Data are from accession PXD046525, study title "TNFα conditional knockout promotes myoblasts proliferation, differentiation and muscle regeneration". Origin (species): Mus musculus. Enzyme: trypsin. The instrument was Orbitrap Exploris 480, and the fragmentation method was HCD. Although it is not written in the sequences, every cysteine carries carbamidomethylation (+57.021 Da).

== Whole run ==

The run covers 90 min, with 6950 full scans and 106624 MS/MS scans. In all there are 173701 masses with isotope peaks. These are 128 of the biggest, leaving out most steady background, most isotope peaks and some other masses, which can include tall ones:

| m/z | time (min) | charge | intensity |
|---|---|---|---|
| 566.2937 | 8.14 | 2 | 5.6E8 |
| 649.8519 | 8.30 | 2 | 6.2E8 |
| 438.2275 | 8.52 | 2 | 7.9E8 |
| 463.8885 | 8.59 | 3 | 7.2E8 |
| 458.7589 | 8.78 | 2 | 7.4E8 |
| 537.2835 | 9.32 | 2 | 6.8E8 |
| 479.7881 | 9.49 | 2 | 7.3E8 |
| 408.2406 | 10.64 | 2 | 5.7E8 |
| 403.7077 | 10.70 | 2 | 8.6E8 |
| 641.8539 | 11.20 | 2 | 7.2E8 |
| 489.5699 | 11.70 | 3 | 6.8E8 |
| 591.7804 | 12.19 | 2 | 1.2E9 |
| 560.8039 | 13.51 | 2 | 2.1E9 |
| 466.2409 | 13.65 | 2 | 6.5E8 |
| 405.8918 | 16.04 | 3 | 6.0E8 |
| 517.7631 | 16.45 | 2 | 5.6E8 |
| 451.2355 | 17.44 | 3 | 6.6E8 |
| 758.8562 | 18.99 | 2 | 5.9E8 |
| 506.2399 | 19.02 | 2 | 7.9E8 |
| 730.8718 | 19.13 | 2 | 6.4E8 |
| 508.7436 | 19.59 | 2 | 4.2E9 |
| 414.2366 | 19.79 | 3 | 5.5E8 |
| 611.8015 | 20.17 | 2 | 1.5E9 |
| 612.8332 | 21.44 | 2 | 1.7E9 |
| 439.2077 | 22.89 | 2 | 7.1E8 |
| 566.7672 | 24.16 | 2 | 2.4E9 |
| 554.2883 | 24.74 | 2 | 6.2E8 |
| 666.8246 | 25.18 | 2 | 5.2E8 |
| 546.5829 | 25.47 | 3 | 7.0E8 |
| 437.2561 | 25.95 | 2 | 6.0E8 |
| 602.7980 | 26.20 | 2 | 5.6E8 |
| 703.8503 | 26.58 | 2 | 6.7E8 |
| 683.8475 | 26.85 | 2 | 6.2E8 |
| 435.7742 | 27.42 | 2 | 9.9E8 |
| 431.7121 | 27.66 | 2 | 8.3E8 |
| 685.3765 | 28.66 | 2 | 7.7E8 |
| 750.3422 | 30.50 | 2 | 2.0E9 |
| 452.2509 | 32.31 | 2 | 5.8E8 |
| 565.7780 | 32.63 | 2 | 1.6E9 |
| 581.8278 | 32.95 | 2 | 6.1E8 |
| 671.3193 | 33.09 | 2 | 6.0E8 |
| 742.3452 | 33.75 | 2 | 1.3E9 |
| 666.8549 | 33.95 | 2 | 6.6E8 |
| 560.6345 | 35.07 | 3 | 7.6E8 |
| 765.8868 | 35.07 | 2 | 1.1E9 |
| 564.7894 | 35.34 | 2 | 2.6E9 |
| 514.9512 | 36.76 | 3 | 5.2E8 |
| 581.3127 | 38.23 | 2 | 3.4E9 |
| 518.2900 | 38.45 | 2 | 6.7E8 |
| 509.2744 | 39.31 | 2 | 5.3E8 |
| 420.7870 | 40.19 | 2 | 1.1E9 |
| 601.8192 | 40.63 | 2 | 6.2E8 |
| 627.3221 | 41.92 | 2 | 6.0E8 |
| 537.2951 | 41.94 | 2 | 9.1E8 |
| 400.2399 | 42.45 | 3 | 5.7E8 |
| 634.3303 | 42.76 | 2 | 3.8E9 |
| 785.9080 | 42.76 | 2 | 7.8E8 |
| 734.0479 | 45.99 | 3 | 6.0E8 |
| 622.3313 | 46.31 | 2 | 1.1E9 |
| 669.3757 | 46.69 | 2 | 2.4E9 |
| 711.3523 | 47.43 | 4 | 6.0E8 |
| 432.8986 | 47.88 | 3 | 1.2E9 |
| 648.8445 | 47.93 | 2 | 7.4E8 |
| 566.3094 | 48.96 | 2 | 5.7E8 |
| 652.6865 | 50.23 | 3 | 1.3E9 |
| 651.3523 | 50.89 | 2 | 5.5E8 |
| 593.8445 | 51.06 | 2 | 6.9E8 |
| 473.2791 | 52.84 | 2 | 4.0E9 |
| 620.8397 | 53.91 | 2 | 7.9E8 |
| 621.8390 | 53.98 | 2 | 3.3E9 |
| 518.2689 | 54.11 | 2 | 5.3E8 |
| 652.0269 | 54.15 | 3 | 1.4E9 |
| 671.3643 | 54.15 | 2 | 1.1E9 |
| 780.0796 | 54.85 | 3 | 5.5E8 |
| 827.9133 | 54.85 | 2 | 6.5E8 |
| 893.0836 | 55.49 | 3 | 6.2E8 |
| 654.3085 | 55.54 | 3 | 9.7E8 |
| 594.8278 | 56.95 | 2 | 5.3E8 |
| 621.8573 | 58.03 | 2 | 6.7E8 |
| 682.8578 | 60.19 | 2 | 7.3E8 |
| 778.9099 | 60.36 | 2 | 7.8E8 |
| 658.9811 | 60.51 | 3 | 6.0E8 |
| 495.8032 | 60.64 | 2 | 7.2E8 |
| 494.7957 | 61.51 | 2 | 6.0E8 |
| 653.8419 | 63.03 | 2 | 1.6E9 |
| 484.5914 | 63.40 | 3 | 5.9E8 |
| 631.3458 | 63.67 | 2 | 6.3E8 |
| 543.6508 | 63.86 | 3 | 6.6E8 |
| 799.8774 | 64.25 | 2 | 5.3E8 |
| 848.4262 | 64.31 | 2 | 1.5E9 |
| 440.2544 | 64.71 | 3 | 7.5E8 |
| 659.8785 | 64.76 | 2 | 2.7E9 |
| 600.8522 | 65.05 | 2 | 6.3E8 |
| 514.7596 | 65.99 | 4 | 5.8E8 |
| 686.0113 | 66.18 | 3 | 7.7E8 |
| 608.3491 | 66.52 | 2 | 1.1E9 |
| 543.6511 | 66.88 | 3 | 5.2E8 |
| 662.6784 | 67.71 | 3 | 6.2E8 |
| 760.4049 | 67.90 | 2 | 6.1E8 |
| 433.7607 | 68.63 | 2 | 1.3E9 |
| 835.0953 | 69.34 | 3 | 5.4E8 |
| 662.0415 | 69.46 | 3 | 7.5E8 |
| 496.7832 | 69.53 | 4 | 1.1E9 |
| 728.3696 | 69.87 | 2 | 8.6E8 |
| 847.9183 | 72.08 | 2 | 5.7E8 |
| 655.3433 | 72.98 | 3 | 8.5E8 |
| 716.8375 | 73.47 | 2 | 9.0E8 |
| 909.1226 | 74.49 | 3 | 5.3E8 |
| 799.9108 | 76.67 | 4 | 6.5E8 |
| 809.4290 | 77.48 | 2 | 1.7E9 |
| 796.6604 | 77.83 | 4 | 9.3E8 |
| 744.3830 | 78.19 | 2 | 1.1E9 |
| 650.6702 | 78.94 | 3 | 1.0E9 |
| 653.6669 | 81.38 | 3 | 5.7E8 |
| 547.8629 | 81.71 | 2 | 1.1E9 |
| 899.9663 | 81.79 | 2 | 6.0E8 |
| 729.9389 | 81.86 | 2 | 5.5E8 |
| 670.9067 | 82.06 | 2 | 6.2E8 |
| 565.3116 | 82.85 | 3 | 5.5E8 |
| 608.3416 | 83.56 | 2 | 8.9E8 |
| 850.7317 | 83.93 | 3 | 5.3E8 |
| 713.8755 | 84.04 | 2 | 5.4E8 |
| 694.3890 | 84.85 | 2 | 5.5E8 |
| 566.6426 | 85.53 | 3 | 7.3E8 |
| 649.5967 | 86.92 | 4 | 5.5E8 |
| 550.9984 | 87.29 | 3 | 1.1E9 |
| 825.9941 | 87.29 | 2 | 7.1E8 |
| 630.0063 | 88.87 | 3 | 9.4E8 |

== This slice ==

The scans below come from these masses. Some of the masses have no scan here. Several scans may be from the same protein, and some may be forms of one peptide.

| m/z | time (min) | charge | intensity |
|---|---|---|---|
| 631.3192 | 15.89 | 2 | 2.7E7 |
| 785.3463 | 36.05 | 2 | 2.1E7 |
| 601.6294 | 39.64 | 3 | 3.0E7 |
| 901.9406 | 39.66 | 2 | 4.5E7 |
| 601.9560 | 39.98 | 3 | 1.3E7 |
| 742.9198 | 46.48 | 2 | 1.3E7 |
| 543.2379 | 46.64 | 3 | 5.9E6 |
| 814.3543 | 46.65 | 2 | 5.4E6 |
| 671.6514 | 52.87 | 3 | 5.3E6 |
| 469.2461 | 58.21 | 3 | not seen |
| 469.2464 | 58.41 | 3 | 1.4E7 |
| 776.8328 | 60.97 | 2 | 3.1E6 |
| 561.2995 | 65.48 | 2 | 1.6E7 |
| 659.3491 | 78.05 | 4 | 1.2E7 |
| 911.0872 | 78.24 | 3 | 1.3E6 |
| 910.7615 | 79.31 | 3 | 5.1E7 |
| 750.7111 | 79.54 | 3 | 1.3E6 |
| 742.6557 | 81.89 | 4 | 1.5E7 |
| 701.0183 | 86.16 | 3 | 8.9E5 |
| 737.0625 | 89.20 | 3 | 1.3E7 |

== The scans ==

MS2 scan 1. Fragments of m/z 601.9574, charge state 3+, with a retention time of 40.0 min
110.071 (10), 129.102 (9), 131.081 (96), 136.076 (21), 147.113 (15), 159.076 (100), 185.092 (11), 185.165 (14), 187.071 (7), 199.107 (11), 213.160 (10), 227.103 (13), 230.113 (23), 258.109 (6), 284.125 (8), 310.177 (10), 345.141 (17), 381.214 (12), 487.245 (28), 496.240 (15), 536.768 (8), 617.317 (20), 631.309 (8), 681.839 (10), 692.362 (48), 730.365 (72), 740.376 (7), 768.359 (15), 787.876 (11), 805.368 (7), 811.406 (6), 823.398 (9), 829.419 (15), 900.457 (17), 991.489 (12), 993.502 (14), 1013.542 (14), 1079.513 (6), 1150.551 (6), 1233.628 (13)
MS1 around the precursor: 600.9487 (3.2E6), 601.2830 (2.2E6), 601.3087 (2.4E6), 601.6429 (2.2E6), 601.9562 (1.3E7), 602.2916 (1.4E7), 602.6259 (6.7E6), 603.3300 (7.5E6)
Ranked matches: {"SAADPEGYLAHPVN(+0.98)AYK": "confident"}
Fragment matches: [(147.113, "y1"), (310.177, "y2"), (381.214, "y3"), (496.240, "y4"), (692.362, "y6"), (829.419, "y7"), (900.457, "y8"), (1013.542, "y9"), (1233.628, "y11"), (617.317, "y11^2+"), (681.839, "y12^2+"), (730.365, "y13^2+"), (787.876, "y14^2+"), (823.398, "y15^2+"), (159.076, "b2"), (230.113, "b3"), (345.141, "b4"), (129.102, "y1-H2O"), (131.081, "a2"), (187.071, "internal AD"), (199.107, "internal PE-CO"), (227.103, "internal PE"), (258.109, "internal AAD"), (284.125, "internal ADP"), (631.309, "internal PEGYLA"), (110.071, "imm(H)"), (136.076, "imm(Y)")]

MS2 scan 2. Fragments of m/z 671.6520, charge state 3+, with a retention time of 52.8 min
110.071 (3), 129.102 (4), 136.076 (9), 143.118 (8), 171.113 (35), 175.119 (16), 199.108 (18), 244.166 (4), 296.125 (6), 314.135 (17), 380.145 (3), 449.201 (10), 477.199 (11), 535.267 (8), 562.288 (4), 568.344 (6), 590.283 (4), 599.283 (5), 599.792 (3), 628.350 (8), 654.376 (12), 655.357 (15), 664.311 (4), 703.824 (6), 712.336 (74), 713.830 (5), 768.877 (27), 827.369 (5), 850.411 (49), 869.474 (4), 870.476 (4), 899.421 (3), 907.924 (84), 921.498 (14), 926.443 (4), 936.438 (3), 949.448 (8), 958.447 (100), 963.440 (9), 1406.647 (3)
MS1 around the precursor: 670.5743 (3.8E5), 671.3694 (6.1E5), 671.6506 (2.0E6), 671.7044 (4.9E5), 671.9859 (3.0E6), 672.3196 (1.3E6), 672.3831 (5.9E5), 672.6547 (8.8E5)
Ranked matches: {"PTDYLPERDVYESLCR": "confident"}
Fragment matches: [(175.119, "y1"), (535.267, "y4"), (664.311, "y5"), (827.369, "y6"), (926.443, "y7"), (599.283, "y9^2+"), (712.336, "y11^2+"), (768.877, "y12^2+"), (850.411, "y13^2+"), (907.924, "y14^2+"), (958.447, "y15^2+"), (199.108, "b2"), (314.135, "b3"), (477.199, "b4"), (590.283, "b5"), (1406.647, "y11-NH3"), (703.824, "y11-NH3^2+"), (949.448, "y15-H2O^2+"), (296.125, "b3-H2O"), (171.113, "a2"), (449.201, "a4"), (562.288, "a5"), (380.145, "internal TDY"), (136.076, "imm(Y)")]

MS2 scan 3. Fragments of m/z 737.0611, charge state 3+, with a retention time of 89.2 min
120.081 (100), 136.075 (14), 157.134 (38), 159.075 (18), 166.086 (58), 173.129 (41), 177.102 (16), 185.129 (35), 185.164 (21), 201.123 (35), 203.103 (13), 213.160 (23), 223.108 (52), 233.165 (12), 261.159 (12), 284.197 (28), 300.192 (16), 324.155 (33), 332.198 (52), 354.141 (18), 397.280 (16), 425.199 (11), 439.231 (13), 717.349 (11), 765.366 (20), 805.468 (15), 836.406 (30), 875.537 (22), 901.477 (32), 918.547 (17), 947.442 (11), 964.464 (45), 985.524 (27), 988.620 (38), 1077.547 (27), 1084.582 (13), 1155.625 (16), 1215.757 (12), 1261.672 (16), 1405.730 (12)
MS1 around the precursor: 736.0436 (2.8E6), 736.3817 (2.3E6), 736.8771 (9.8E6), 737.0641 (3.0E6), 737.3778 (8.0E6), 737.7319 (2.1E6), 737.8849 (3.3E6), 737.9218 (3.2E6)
Ranked matches: {"SLVLDYLSYAVFQLGDLHR": "fairly confident"}
Fragment matches: [(985.524, "y8"), (1084.582, "y9"), (1155.625, "y10"), (1405.730, "y12"), (201.123, "b2"), (300.192, "b3"), (173.129, "a2"), (120.081, "imm(F)"), (136.075, "imm(Y)")]

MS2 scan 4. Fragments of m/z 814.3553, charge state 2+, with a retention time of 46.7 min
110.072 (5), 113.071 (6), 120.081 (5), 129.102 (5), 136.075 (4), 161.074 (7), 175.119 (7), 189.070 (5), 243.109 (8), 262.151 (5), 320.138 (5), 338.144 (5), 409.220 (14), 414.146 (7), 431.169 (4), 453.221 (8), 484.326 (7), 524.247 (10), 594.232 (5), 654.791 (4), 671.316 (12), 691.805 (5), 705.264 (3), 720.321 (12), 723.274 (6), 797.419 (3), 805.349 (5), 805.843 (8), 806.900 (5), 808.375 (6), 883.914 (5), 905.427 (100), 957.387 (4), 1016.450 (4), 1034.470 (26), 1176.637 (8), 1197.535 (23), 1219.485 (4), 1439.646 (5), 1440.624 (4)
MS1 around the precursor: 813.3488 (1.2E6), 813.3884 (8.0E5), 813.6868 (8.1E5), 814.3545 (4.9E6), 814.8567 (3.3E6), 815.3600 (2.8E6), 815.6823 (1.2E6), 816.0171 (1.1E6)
Ranked matches: {"GMGGQYEPHFDFSR": "confident"}
Fragment matches: [(175.119, "y1"), (262.151, "y2"), (409.220, "y3"), (524.247, "y4"), (671.316, "y5"), (808.375, "y6"), (905.427, "y7"), (453.221, "y7^2+"), (1034.470, "y8"), (1197.535, "y9"), (691.805, "y11^2+"), (1439.646, "y12"), (720.321, "y12^2+"), (189.070, "b2"), (431.169, "b5"), (594.232, "b6"), (723.274, "b7"), (957.387, "b9"), (1219.485, "b11"), (1016.450, "y8-H2O"), (654.791, "y10-NH3^2+"), (414.146, "b5-NH3"), (705.264, "b7-H2O"), (161.074, "a2"), (805.349, "precursor-H2O^2+"), (805.843, "precursor-NH3^2+"), (243.109, "internal GGQ"), (110.072, "imm(H)"), (120.081, "imm(F)"), (136.075, "imm(Y)")]

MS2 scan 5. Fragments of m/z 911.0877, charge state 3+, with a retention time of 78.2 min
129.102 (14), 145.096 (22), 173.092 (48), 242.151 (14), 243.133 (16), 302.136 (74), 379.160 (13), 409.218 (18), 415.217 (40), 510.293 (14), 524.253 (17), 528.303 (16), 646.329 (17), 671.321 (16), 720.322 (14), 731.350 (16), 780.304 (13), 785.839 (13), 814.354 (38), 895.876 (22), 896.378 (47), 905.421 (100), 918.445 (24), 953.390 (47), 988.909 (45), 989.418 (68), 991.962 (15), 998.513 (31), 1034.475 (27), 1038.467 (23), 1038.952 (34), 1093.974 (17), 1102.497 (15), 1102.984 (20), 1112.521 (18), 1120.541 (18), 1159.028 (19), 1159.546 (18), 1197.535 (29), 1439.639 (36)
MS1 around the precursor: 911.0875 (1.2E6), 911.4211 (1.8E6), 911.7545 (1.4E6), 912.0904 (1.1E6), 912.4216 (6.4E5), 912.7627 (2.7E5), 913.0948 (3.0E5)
Against scan 4, this peptide measures about 1103.55 Da heavier. The peaks in common include scan 4's y3, y4, y5, y7, y8, y9, y12 and y12^2+.
Ranked matches: {"TAELLQVAN(+0.98)YGMGGQYEPHFDFSR": "fairly confident"}
Fragment matches: [(409.218, "y3"), (524.253, "y4"), (671.321, "y5"), (905.421, "y7"), (1034.475, "y8"), (1197.535, "y9"), (1439.639, "y12"), (720.322, "y12^2+"), (785.839, "y13^2+"), (814.354, "y14^2+"), (895.876, "y15^2+"), (953.390, "y16^2+"), (988.909, "y17^2+"), (1038.467, "y18^2+"), (1102.497, "y19^2+"), (1159.028, "y20^2+"), (173.092, "b2"), (302.136, "b3"), (415.217, "b4"), (528.303, "b5"), (1093.974, "y19-NH3^2+"), (510.293, "b5-H2O"), (145.096, "a2"), (242.151, "internal LQ"), (243.133, "internal EL"), (896.378, "y15^2+ iso1"), (989.418, "y17^2+ iso1")]

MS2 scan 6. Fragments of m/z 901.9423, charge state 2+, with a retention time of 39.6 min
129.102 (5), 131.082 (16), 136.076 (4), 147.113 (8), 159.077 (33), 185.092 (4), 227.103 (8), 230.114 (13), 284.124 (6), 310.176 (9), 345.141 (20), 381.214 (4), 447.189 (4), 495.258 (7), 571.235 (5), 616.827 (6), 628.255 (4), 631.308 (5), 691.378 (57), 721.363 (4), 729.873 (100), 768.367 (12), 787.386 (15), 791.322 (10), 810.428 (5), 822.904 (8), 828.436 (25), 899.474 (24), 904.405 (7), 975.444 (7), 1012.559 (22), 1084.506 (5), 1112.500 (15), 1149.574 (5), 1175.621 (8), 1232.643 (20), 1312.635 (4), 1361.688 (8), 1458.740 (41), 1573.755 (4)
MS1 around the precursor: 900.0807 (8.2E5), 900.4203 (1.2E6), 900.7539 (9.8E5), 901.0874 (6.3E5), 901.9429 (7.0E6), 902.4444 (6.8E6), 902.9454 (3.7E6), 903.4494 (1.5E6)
Relative to scan 1, this peptide measures about 0.98 Da lighter. The peaks in common include that scan's b2, b3, b4, y1, y2 and y3. Moved by the same mass: scan 1's y4 to 495.258, y6 to 691.378, y7 to 828.436, y8 to 899.474, y9 to 1012.559.
Ranked matches: {"SAADPEGYLAHPVNAYK": "confident"}
Fragment matches: [(147.113, "y1"), (310.176, "y2"), (381.214, "y3"), (495.258, "y4"), (691.378, "y6"), (828.436, "y7"), (899.474, "y8"), (1012.559, "y9"), (1175.621, "y10"), (1232.643, "y11"), (616.827, "y11^2+"), (1361.688, "y12"), (1458.740, "y13"), (729.873, "y13^2+"), (1573.755, "y14"), (787.386, "y14^2+"), (822.904, "y15^2+"), (159.077, "b2"), (230.114, "b3"), (345.141, "b4"), (571.235, "b6"), (628.255, "b7"), (791.322, "b8"), (904.405, "b9"), (975.444, "b10"), (1112.500, "b11"), (129.102, "y1-H2O"), (721.363, "y13-NH3^2+"), (131.082, "a2"), (1084.506, "a11"), (227.103, "internal PE"), (284.124, "internal ADP"), (447.189, "internal PEGY"), (631.308, "internal PEGYLA"), (136.076, "imm(Y)")]

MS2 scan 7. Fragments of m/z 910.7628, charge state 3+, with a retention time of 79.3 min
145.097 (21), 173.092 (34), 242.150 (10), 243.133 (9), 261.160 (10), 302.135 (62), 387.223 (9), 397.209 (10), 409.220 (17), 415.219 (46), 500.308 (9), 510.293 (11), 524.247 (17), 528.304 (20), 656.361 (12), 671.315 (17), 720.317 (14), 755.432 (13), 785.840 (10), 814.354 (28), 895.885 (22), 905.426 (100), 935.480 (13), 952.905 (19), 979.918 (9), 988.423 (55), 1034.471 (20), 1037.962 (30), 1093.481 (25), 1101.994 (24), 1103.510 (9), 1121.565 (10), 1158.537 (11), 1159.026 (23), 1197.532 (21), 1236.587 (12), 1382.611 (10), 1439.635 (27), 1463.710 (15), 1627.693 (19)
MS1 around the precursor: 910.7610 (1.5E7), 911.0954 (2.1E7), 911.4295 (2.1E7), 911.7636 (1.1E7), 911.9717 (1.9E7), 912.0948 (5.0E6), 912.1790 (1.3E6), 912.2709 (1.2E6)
Against scan 5, the neutral mass is about 0.97 Da lighter. Shared peaks include that scan's y7, y8, y9, y12, y12^2+, y13^2+, y14^2+ and y15^2+. Moved by the same mass, divided by the ion's charge: scan 5's y16^2+ to 952.905, y17^2+ to 988.423, y18^2+ to 1037.962, y19^2+ to 1101.994, y20^2+ to 1158.537.
Ranked matches: {"TAELLQVANYGMGGQYEPHFDFSR": "confident"}
Fragment matches: [(409.220, "y3"), (524.247, "y4"), (671.315, "y5"), (905.426, "y7"), (1034.471, "y8"), (1197.532, "y9"), (1382.611, "y11"), (1439.635, "y12"), (720.317, "y12^2+"), (785.840, "y13^2+"), (1627.693, "y14"), (814.354, "y14^2+"), (895.885, "y15^2+"), (952.905, "y16^2+"), (988.423, "y17^2+"), (1037.962, "y18^2+"), (1101.994, "y19^2+"), (1158.537, "y20^2+"), (173.092, "b2"), (302.135, "b3"), (415.219, "b4"), (528.304, "b5"), (656.361, "b6"), (755.432, "b7"), (979.918, "y17-NH3^2+"), (1093.481, "y19-NH3^2+"), (397.209, "b4-H2O"), (510.293, "b5-H2O"), (145.097, "a2"), (387.223, "a4"), (500.308, "a5"), (242.150, "internal LQ"), (243.133, "internal EL")]

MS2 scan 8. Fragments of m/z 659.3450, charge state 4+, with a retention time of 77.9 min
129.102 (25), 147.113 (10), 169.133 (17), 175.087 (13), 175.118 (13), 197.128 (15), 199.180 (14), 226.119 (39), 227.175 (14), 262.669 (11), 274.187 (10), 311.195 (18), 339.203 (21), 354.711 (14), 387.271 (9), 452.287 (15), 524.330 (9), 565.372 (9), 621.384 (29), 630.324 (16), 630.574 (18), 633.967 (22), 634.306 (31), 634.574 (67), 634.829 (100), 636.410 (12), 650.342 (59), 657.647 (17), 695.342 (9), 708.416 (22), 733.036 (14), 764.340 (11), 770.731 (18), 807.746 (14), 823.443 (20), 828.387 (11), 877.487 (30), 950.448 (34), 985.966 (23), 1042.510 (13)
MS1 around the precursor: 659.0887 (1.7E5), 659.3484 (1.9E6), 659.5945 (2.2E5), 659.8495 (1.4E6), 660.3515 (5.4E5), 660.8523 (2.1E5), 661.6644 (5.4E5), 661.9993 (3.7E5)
Ranked matches: {"VPQLLIAPFKEEDEW(+15.99)DSPHIVR": "leaning"}
Fragment matches: [(175.118, "y1"), (274.187, "y2"), (387.271, "y3"), (524.330, "y4"), (262.669, "y4^2+"), (621.384, "y5"), (311.195, "y5^2+"), (708.416, "y6"), (354.711, "y6^2+"), (823.443, "y7"), (764.340, "y12^2+"), (828.387, "y13^2+"), (950.448, "y15^2+"), (633.967, "y15^3+"), (985.966, "y16^2+"), (657.647, "y16^3+"), (1042.510, "y17^2+"), (695.342, "y17^3+"), (733.036, "y18^3+"), (770.731, "y19^3+"), (634.574, "y21^4+"), (197.128, "b2"), (169.133, "a2"), (199.180, "internal LL-CO"), (226.119, "internal PQ"), (227.175, "internal LL"), (339.203, "internal PQL"), (452.287, "internal PQLL"), (565.372, "internal PQLLI"), (636.410, "internal PQLLIA"), (634.306, "y15^3+ iso1"), (634.829, "y21^4+ iso1")]

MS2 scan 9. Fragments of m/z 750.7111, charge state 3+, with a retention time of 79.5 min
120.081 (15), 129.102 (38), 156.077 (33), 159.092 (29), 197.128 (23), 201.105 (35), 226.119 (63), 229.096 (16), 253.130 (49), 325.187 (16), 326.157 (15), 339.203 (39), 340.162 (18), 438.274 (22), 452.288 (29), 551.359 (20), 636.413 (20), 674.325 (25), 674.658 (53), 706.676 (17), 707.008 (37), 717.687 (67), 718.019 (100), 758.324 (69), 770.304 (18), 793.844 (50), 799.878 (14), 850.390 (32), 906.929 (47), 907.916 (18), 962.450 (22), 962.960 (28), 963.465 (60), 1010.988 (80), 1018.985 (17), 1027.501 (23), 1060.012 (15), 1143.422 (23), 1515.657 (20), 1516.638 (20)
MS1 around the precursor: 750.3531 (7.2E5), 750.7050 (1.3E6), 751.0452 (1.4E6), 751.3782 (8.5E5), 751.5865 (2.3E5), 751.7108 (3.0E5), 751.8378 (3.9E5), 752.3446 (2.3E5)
Ranked matches: {"VPQLLIAPFKEEDEWDSPH": "confident"}
Fragment matches: [(156.077, "y1"), (253.130, "y2"), (340.162, "y3"), (770.304, "y6"), (1143.422, "y9"), (1515.657, "y12"), (758.324, "y12^2+"), (793.844, "y13^2+"), (850.390, "y14^2+"), (906.929, "y15^2+"), (963.465, "y16^2+"), (1027.501, "y17^2+"), (717.687, "y18^3+"), (197.128, "b2"), (325.187, "b3"), (438.274, "b4"), (551.359, "b5"), (1018.985, "y17-NH3^2+"), (226.119, "internal PQ"), (339.203, "internal PQL"), (452.288, "internal PQLL"), (636.413, "internal PQLLIA"), (120.081, "imm(F)"), (159.092, "imm(W)"), (718.019, "y18^3+ iso1")]

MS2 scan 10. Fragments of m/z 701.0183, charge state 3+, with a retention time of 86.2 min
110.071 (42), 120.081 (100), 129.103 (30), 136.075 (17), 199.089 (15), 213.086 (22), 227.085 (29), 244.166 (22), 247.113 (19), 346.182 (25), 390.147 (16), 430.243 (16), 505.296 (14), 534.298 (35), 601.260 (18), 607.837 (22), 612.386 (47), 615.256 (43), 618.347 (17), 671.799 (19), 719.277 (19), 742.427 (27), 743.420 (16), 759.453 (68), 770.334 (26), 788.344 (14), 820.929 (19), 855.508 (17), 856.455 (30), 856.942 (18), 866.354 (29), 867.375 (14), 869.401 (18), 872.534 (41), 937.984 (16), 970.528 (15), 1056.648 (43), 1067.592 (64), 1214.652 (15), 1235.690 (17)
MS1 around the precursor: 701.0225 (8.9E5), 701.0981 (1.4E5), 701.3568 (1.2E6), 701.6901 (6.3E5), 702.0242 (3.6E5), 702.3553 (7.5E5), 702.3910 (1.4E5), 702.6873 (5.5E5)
Ranked matches: {"SDVEAGGATVFPDLGAAIWPK": "fairly confident"}
Fragment matches: [(244.166, "y2"), (430.243, "y3"), (742.427, "y7"), (855.508, "y8"), (970.528, "y9"), (1067.592, "y10"), (534.298, "y10^2+"), (1214.652, "y11"), (607.837, "y11^2+"), (743.420, "y14^2+"), (788.344, "b9"), (129.103, "y1-H2O"), (770.334, "b9-H2O"), (869.401, "b10-H2O"), (120.081, "imm(F)")]

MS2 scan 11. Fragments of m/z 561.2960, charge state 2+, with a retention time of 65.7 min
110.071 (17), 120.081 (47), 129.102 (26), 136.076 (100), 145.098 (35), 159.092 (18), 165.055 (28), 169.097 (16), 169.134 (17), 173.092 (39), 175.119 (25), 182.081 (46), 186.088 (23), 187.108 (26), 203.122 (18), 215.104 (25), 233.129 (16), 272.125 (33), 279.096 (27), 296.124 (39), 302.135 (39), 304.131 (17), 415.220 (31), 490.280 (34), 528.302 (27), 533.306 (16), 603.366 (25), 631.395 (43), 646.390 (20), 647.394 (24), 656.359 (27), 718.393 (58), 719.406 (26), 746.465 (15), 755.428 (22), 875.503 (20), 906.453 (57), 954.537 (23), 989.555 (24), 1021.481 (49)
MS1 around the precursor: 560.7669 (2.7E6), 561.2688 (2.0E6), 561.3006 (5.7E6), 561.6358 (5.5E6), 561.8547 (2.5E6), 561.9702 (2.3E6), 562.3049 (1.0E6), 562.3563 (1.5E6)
Relative to scan 7, the neutral mass is about 1608.69 Da lighter. Recurring here: scan 7's b2, b3, b4, b5, b6 and b7.
Ranked matches: {"TAELLQVANY": "confident"}
Fragment matches: [(182.081, "y1"), (296.124, "y2"), (173.092, "b2"), (302.135, "b3"), (415.220, "b4"), (528.302, "b5"), (656.359, "b6"), (755.428, "b7"), (279.096, "y2-NH3"), (145.098, "a2"), (136.076, "imm(Y)")]

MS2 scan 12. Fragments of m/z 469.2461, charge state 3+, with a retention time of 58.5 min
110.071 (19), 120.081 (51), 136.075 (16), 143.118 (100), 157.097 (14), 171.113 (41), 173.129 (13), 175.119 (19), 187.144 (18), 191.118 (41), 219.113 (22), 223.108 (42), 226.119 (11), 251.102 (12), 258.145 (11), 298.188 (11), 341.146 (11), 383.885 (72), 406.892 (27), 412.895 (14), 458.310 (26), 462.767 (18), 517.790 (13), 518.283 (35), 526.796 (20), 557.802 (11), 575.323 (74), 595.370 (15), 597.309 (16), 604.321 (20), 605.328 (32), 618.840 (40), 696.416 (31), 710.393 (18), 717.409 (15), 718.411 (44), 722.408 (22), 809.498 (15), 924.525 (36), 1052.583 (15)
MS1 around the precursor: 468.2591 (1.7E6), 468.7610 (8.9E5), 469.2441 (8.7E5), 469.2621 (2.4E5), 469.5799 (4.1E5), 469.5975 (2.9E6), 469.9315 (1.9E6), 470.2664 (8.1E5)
Ranked matches: {"SYAVFQLGDLHR": "leaning"}
Fragment matches: [(175.119, "y1"), (597.309, "y5"), (710.393, "y6"), (251.102, "b2"), (223.108, "a2"), (110.071, "imm(H)"), (120.081, "imm(F)"), (136.075, "imm(Y)")]

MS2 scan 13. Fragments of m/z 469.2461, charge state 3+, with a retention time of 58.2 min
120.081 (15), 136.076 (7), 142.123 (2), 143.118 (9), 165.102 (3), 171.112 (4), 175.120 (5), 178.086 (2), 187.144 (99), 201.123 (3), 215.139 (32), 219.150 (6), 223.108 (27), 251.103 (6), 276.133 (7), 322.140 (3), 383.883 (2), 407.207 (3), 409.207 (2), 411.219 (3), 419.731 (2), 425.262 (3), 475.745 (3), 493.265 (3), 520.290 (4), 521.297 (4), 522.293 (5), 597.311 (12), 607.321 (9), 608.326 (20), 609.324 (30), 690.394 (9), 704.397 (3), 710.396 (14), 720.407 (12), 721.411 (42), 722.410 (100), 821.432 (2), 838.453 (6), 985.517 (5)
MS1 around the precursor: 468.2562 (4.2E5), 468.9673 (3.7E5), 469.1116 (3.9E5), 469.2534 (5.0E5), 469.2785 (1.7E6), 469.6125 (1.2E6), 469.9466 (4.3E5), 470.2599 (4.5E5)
Ranked matches: {"SYAVFQLGDLHR": "confident"}
Fragment matches: [(175.120, "y1"), (425.262, "y3"), (597.311, "y5"), (710.396, "y6"), (838.453, "y7"), (419.731, "y7^2+"), (985.517, "y8"), (493.265, "y8^2+"), (251.103, "b2"), (322.140, "b3"), (821.432, "y7-NH3"), (411.219, "y7-NH3^2+"), (223.108, "a2"), (120.081, "imm(F)"), (136.076, "imm(Y)")]

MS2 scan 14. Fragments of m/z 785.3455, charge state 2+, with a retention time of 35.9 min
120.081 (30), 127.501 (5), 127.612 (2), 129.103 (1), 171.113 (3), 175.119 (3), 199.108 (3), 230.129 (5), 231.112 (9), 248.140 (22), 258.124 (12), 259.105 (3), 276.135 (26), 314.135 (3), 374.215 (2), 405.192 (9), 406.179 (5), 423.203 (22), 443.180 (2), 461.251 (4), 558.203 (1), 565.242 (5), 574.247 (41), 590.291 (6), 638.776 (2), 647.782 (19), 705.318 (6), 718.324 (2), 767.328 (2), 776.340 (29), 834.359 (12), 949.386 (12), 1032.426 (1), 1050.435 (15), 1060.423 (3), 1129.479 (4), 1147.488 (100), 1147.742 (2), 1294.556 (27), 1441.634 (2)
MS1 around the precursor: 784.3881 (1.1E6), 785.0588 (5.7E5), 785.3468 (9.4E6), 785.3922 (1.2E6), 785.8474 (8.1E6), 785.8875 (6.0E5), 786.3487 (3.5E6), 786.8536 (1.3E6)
Ranked matches: {"QFFPTDEDESGAAR": "confident"}
Fragment matches: [(175.119, "y1"), (374.215, "y4"), (461.251, "y5"), (590.291, "y6"), (705.318, "y7"), (834.359, "y8"), (949.386, "y9"), (1050.435, "y10"), (1147.488, "y11"), (574.247, "y11^2+"), (1294.556, "y12"), (647.782, "y12^2+"), (1441.634, "y13"), (276.135, "b2"), (423.203, "b3"), (1032.426, "y10-H2O"), (1129.479, "y11-H2O"), (565.242, "y11-H2O^2+"), (638.776, "y12-H2O^2+"), (258.124, "b2-H2O"), (259.105, "b2-NH3"), (405.192, "b3-H2O"), (406.179, "b3-NH3"), (718.324, "b6-H2O"), (248.140, "a2"), (776.340, "precursor-H2O^2+"), (171.113, "internal PT-CO"), (199.108, "internal PT"), (314.135, "internal PTD"), (443.180, "internal PTDE"), (558.203, "internal PTDED"), (120.081, "imm(F)")]

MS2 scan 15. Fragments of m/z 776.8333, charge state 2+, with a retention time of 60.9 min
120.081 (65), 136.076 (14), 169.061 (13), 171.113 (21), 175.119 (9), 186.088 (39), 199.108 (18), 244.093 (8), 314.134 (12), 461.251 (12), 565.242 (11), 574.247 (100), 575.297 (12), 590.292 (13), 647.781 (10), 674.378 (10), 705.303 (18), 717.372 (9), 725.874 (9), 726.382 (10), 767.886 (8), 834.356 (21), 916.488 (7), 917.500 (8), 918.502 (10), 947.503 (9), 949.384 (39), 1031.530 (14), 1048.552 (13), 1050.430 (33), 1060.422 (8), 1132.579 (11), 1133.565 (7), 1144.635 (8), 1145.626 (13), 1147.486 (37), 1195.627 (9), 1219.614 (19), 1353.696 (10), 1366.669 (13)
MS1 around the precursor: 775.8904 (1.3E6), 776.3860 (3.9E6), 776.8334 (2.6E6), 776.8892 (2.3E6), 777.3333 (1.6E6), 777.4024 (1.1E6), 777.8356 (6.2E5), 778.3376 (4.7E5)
Relative to scan 14, the neutral mass is about 17.02 Da lighter. The peaks in common include that scan's y6, y7, y8, y9, y10, y11, y11^2+ and y12^2+.
Ranked matches: {"(-17.03)-QFFPTDEDESGAAR": "confident"}
Fragment matches: [(175.119, "y1"), (461.251, "y5"), (590.292, "y6"), (705.303, "y7"), (834.356, "y8"), (949.384, "y9"), (1050.430, "y10"), (1147.486, "y11"), (574.247, "y11^2+"), (647.781, "y12^2+"), (565.242, "y11-H2O^2+"), (171.113, "internal PT-CO"), (199.108, "internal PT"), (314.134, "internal PTD"), (120.081, "imm(F)")]

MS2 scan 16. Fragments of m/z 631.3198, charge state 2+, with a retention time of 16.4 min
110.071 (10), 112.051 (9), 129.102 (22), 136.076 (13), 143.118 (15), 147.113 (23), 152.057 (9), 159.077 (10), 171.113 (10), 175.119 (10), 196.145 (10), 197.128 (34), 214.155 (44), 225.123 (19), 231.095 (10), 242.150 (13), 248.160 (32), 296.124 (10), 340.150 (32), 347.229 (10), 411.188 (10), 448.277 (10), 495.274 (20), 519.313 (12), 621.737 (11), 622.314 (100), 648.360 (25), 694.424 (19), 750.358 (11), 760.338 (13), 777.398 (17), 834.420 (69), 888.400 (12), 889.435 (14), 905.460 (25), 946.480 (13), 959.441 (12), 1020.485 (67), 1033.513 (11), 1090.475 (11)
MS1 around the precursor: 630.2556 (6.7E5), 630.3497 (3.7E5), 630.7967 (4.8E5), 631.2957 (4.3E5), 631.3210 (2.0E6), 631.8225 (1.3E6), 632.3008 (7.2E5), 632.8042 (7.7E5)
Ranked matches: {"QLDAGEEATVTK": "confident"}
Fragment matches: [(147.113, "y1"), (248.160, "y2"), (347.229, "y3"), (448.277, "y4"), (519.313, "y5"), (648.360, "y6"), (777.398, "y7"), (834.420, "y8"), (905.460, "y9"), (1020.485, "y10"), (242.150, "b2"), (129.102, "y1-H2O"), (225.123, "b2-NH3"), (340.150, "b3-NH3"), (411.188, "b4-NH3"), (214.155, "a2"), (622.314, "precursor-H2O^2+")]

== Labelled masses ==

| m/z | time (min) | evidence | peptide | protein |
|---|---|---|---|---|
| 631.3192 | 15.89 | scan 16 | QLDAGEEATVTK | P4ha2 |
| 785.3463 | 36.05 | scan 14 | QFFPTDEDESGAAR | P4ha2 |
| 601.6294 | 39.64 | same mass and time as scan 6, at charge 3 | SAADPEGYLAHPVNAYK | P4ha2 |
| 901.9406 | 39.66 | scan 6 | SAADPEGYLAHPVNAYK | P4ha2 |
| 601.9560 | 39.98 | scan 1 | SAADPEGYLAHPVN(+0.98)AYK | P4ha2 |
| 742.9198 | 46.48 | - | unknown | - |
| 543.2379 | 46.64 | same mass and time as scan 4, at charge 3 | GMGGQYEPHFDFSR | P4ha2 |
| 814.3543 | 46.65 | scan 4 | GMGGQYEPHFDFSR | P4ha2 |
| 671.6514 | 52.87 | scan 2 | PTDYLPERDVYESLCR | P4ha2 |
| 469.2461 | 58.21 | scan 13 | SYAVFQLGDLHR | P4ha2 |
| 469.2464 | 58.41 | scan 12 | SYAVFQLGDLHR (uncertain) | P4ha2, if the peptide is right |
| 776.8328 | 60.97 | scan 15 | (-17.03)-QFFPTDEDESGAAR | P4ha2 |
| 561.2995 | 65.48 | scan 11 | TAELLQVANY | P4ha2 |
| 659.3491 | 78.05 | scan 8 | VPQLLIAPFKEEDEW(+15.99)DSPHIVR (uncertain) | P4ha2, if the peptide is right |
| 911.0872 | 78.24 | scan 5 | TAELLQVAN(+0.98)YGMGGQYEPHFDFSR | P4ha2 |
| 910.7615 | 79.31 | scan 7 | TAELLQVANYGMGGQYEPHFDFSR | P4ha2 |
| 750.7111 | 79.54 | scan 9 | VPQLLIAPFKEEDEWDSPH | P4ha2 |
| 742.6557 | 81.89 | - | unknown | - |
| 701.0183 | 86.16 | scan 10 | SDVEAGGATVFPDLGAAIWPK | P4ha2 |
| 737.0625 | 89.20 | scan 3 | SLVLDYLSYAVFQLGDLHR | P4ha2 |

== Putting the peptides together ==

- Scans 1, 2, 3, 4, 5, 6, 7, 9, 10, 11, 13, 14, 15 and 16: 11 peptides of Prolyl 4-hydroxylase subunit alpha-2 (P4ha2, Q60716). These scans cover residues 74-90, 123-136, 197-227, 282-297, 321-339, 414-437 and 461-481 of its 537 residues. Scans 8 and 12 may belong here too.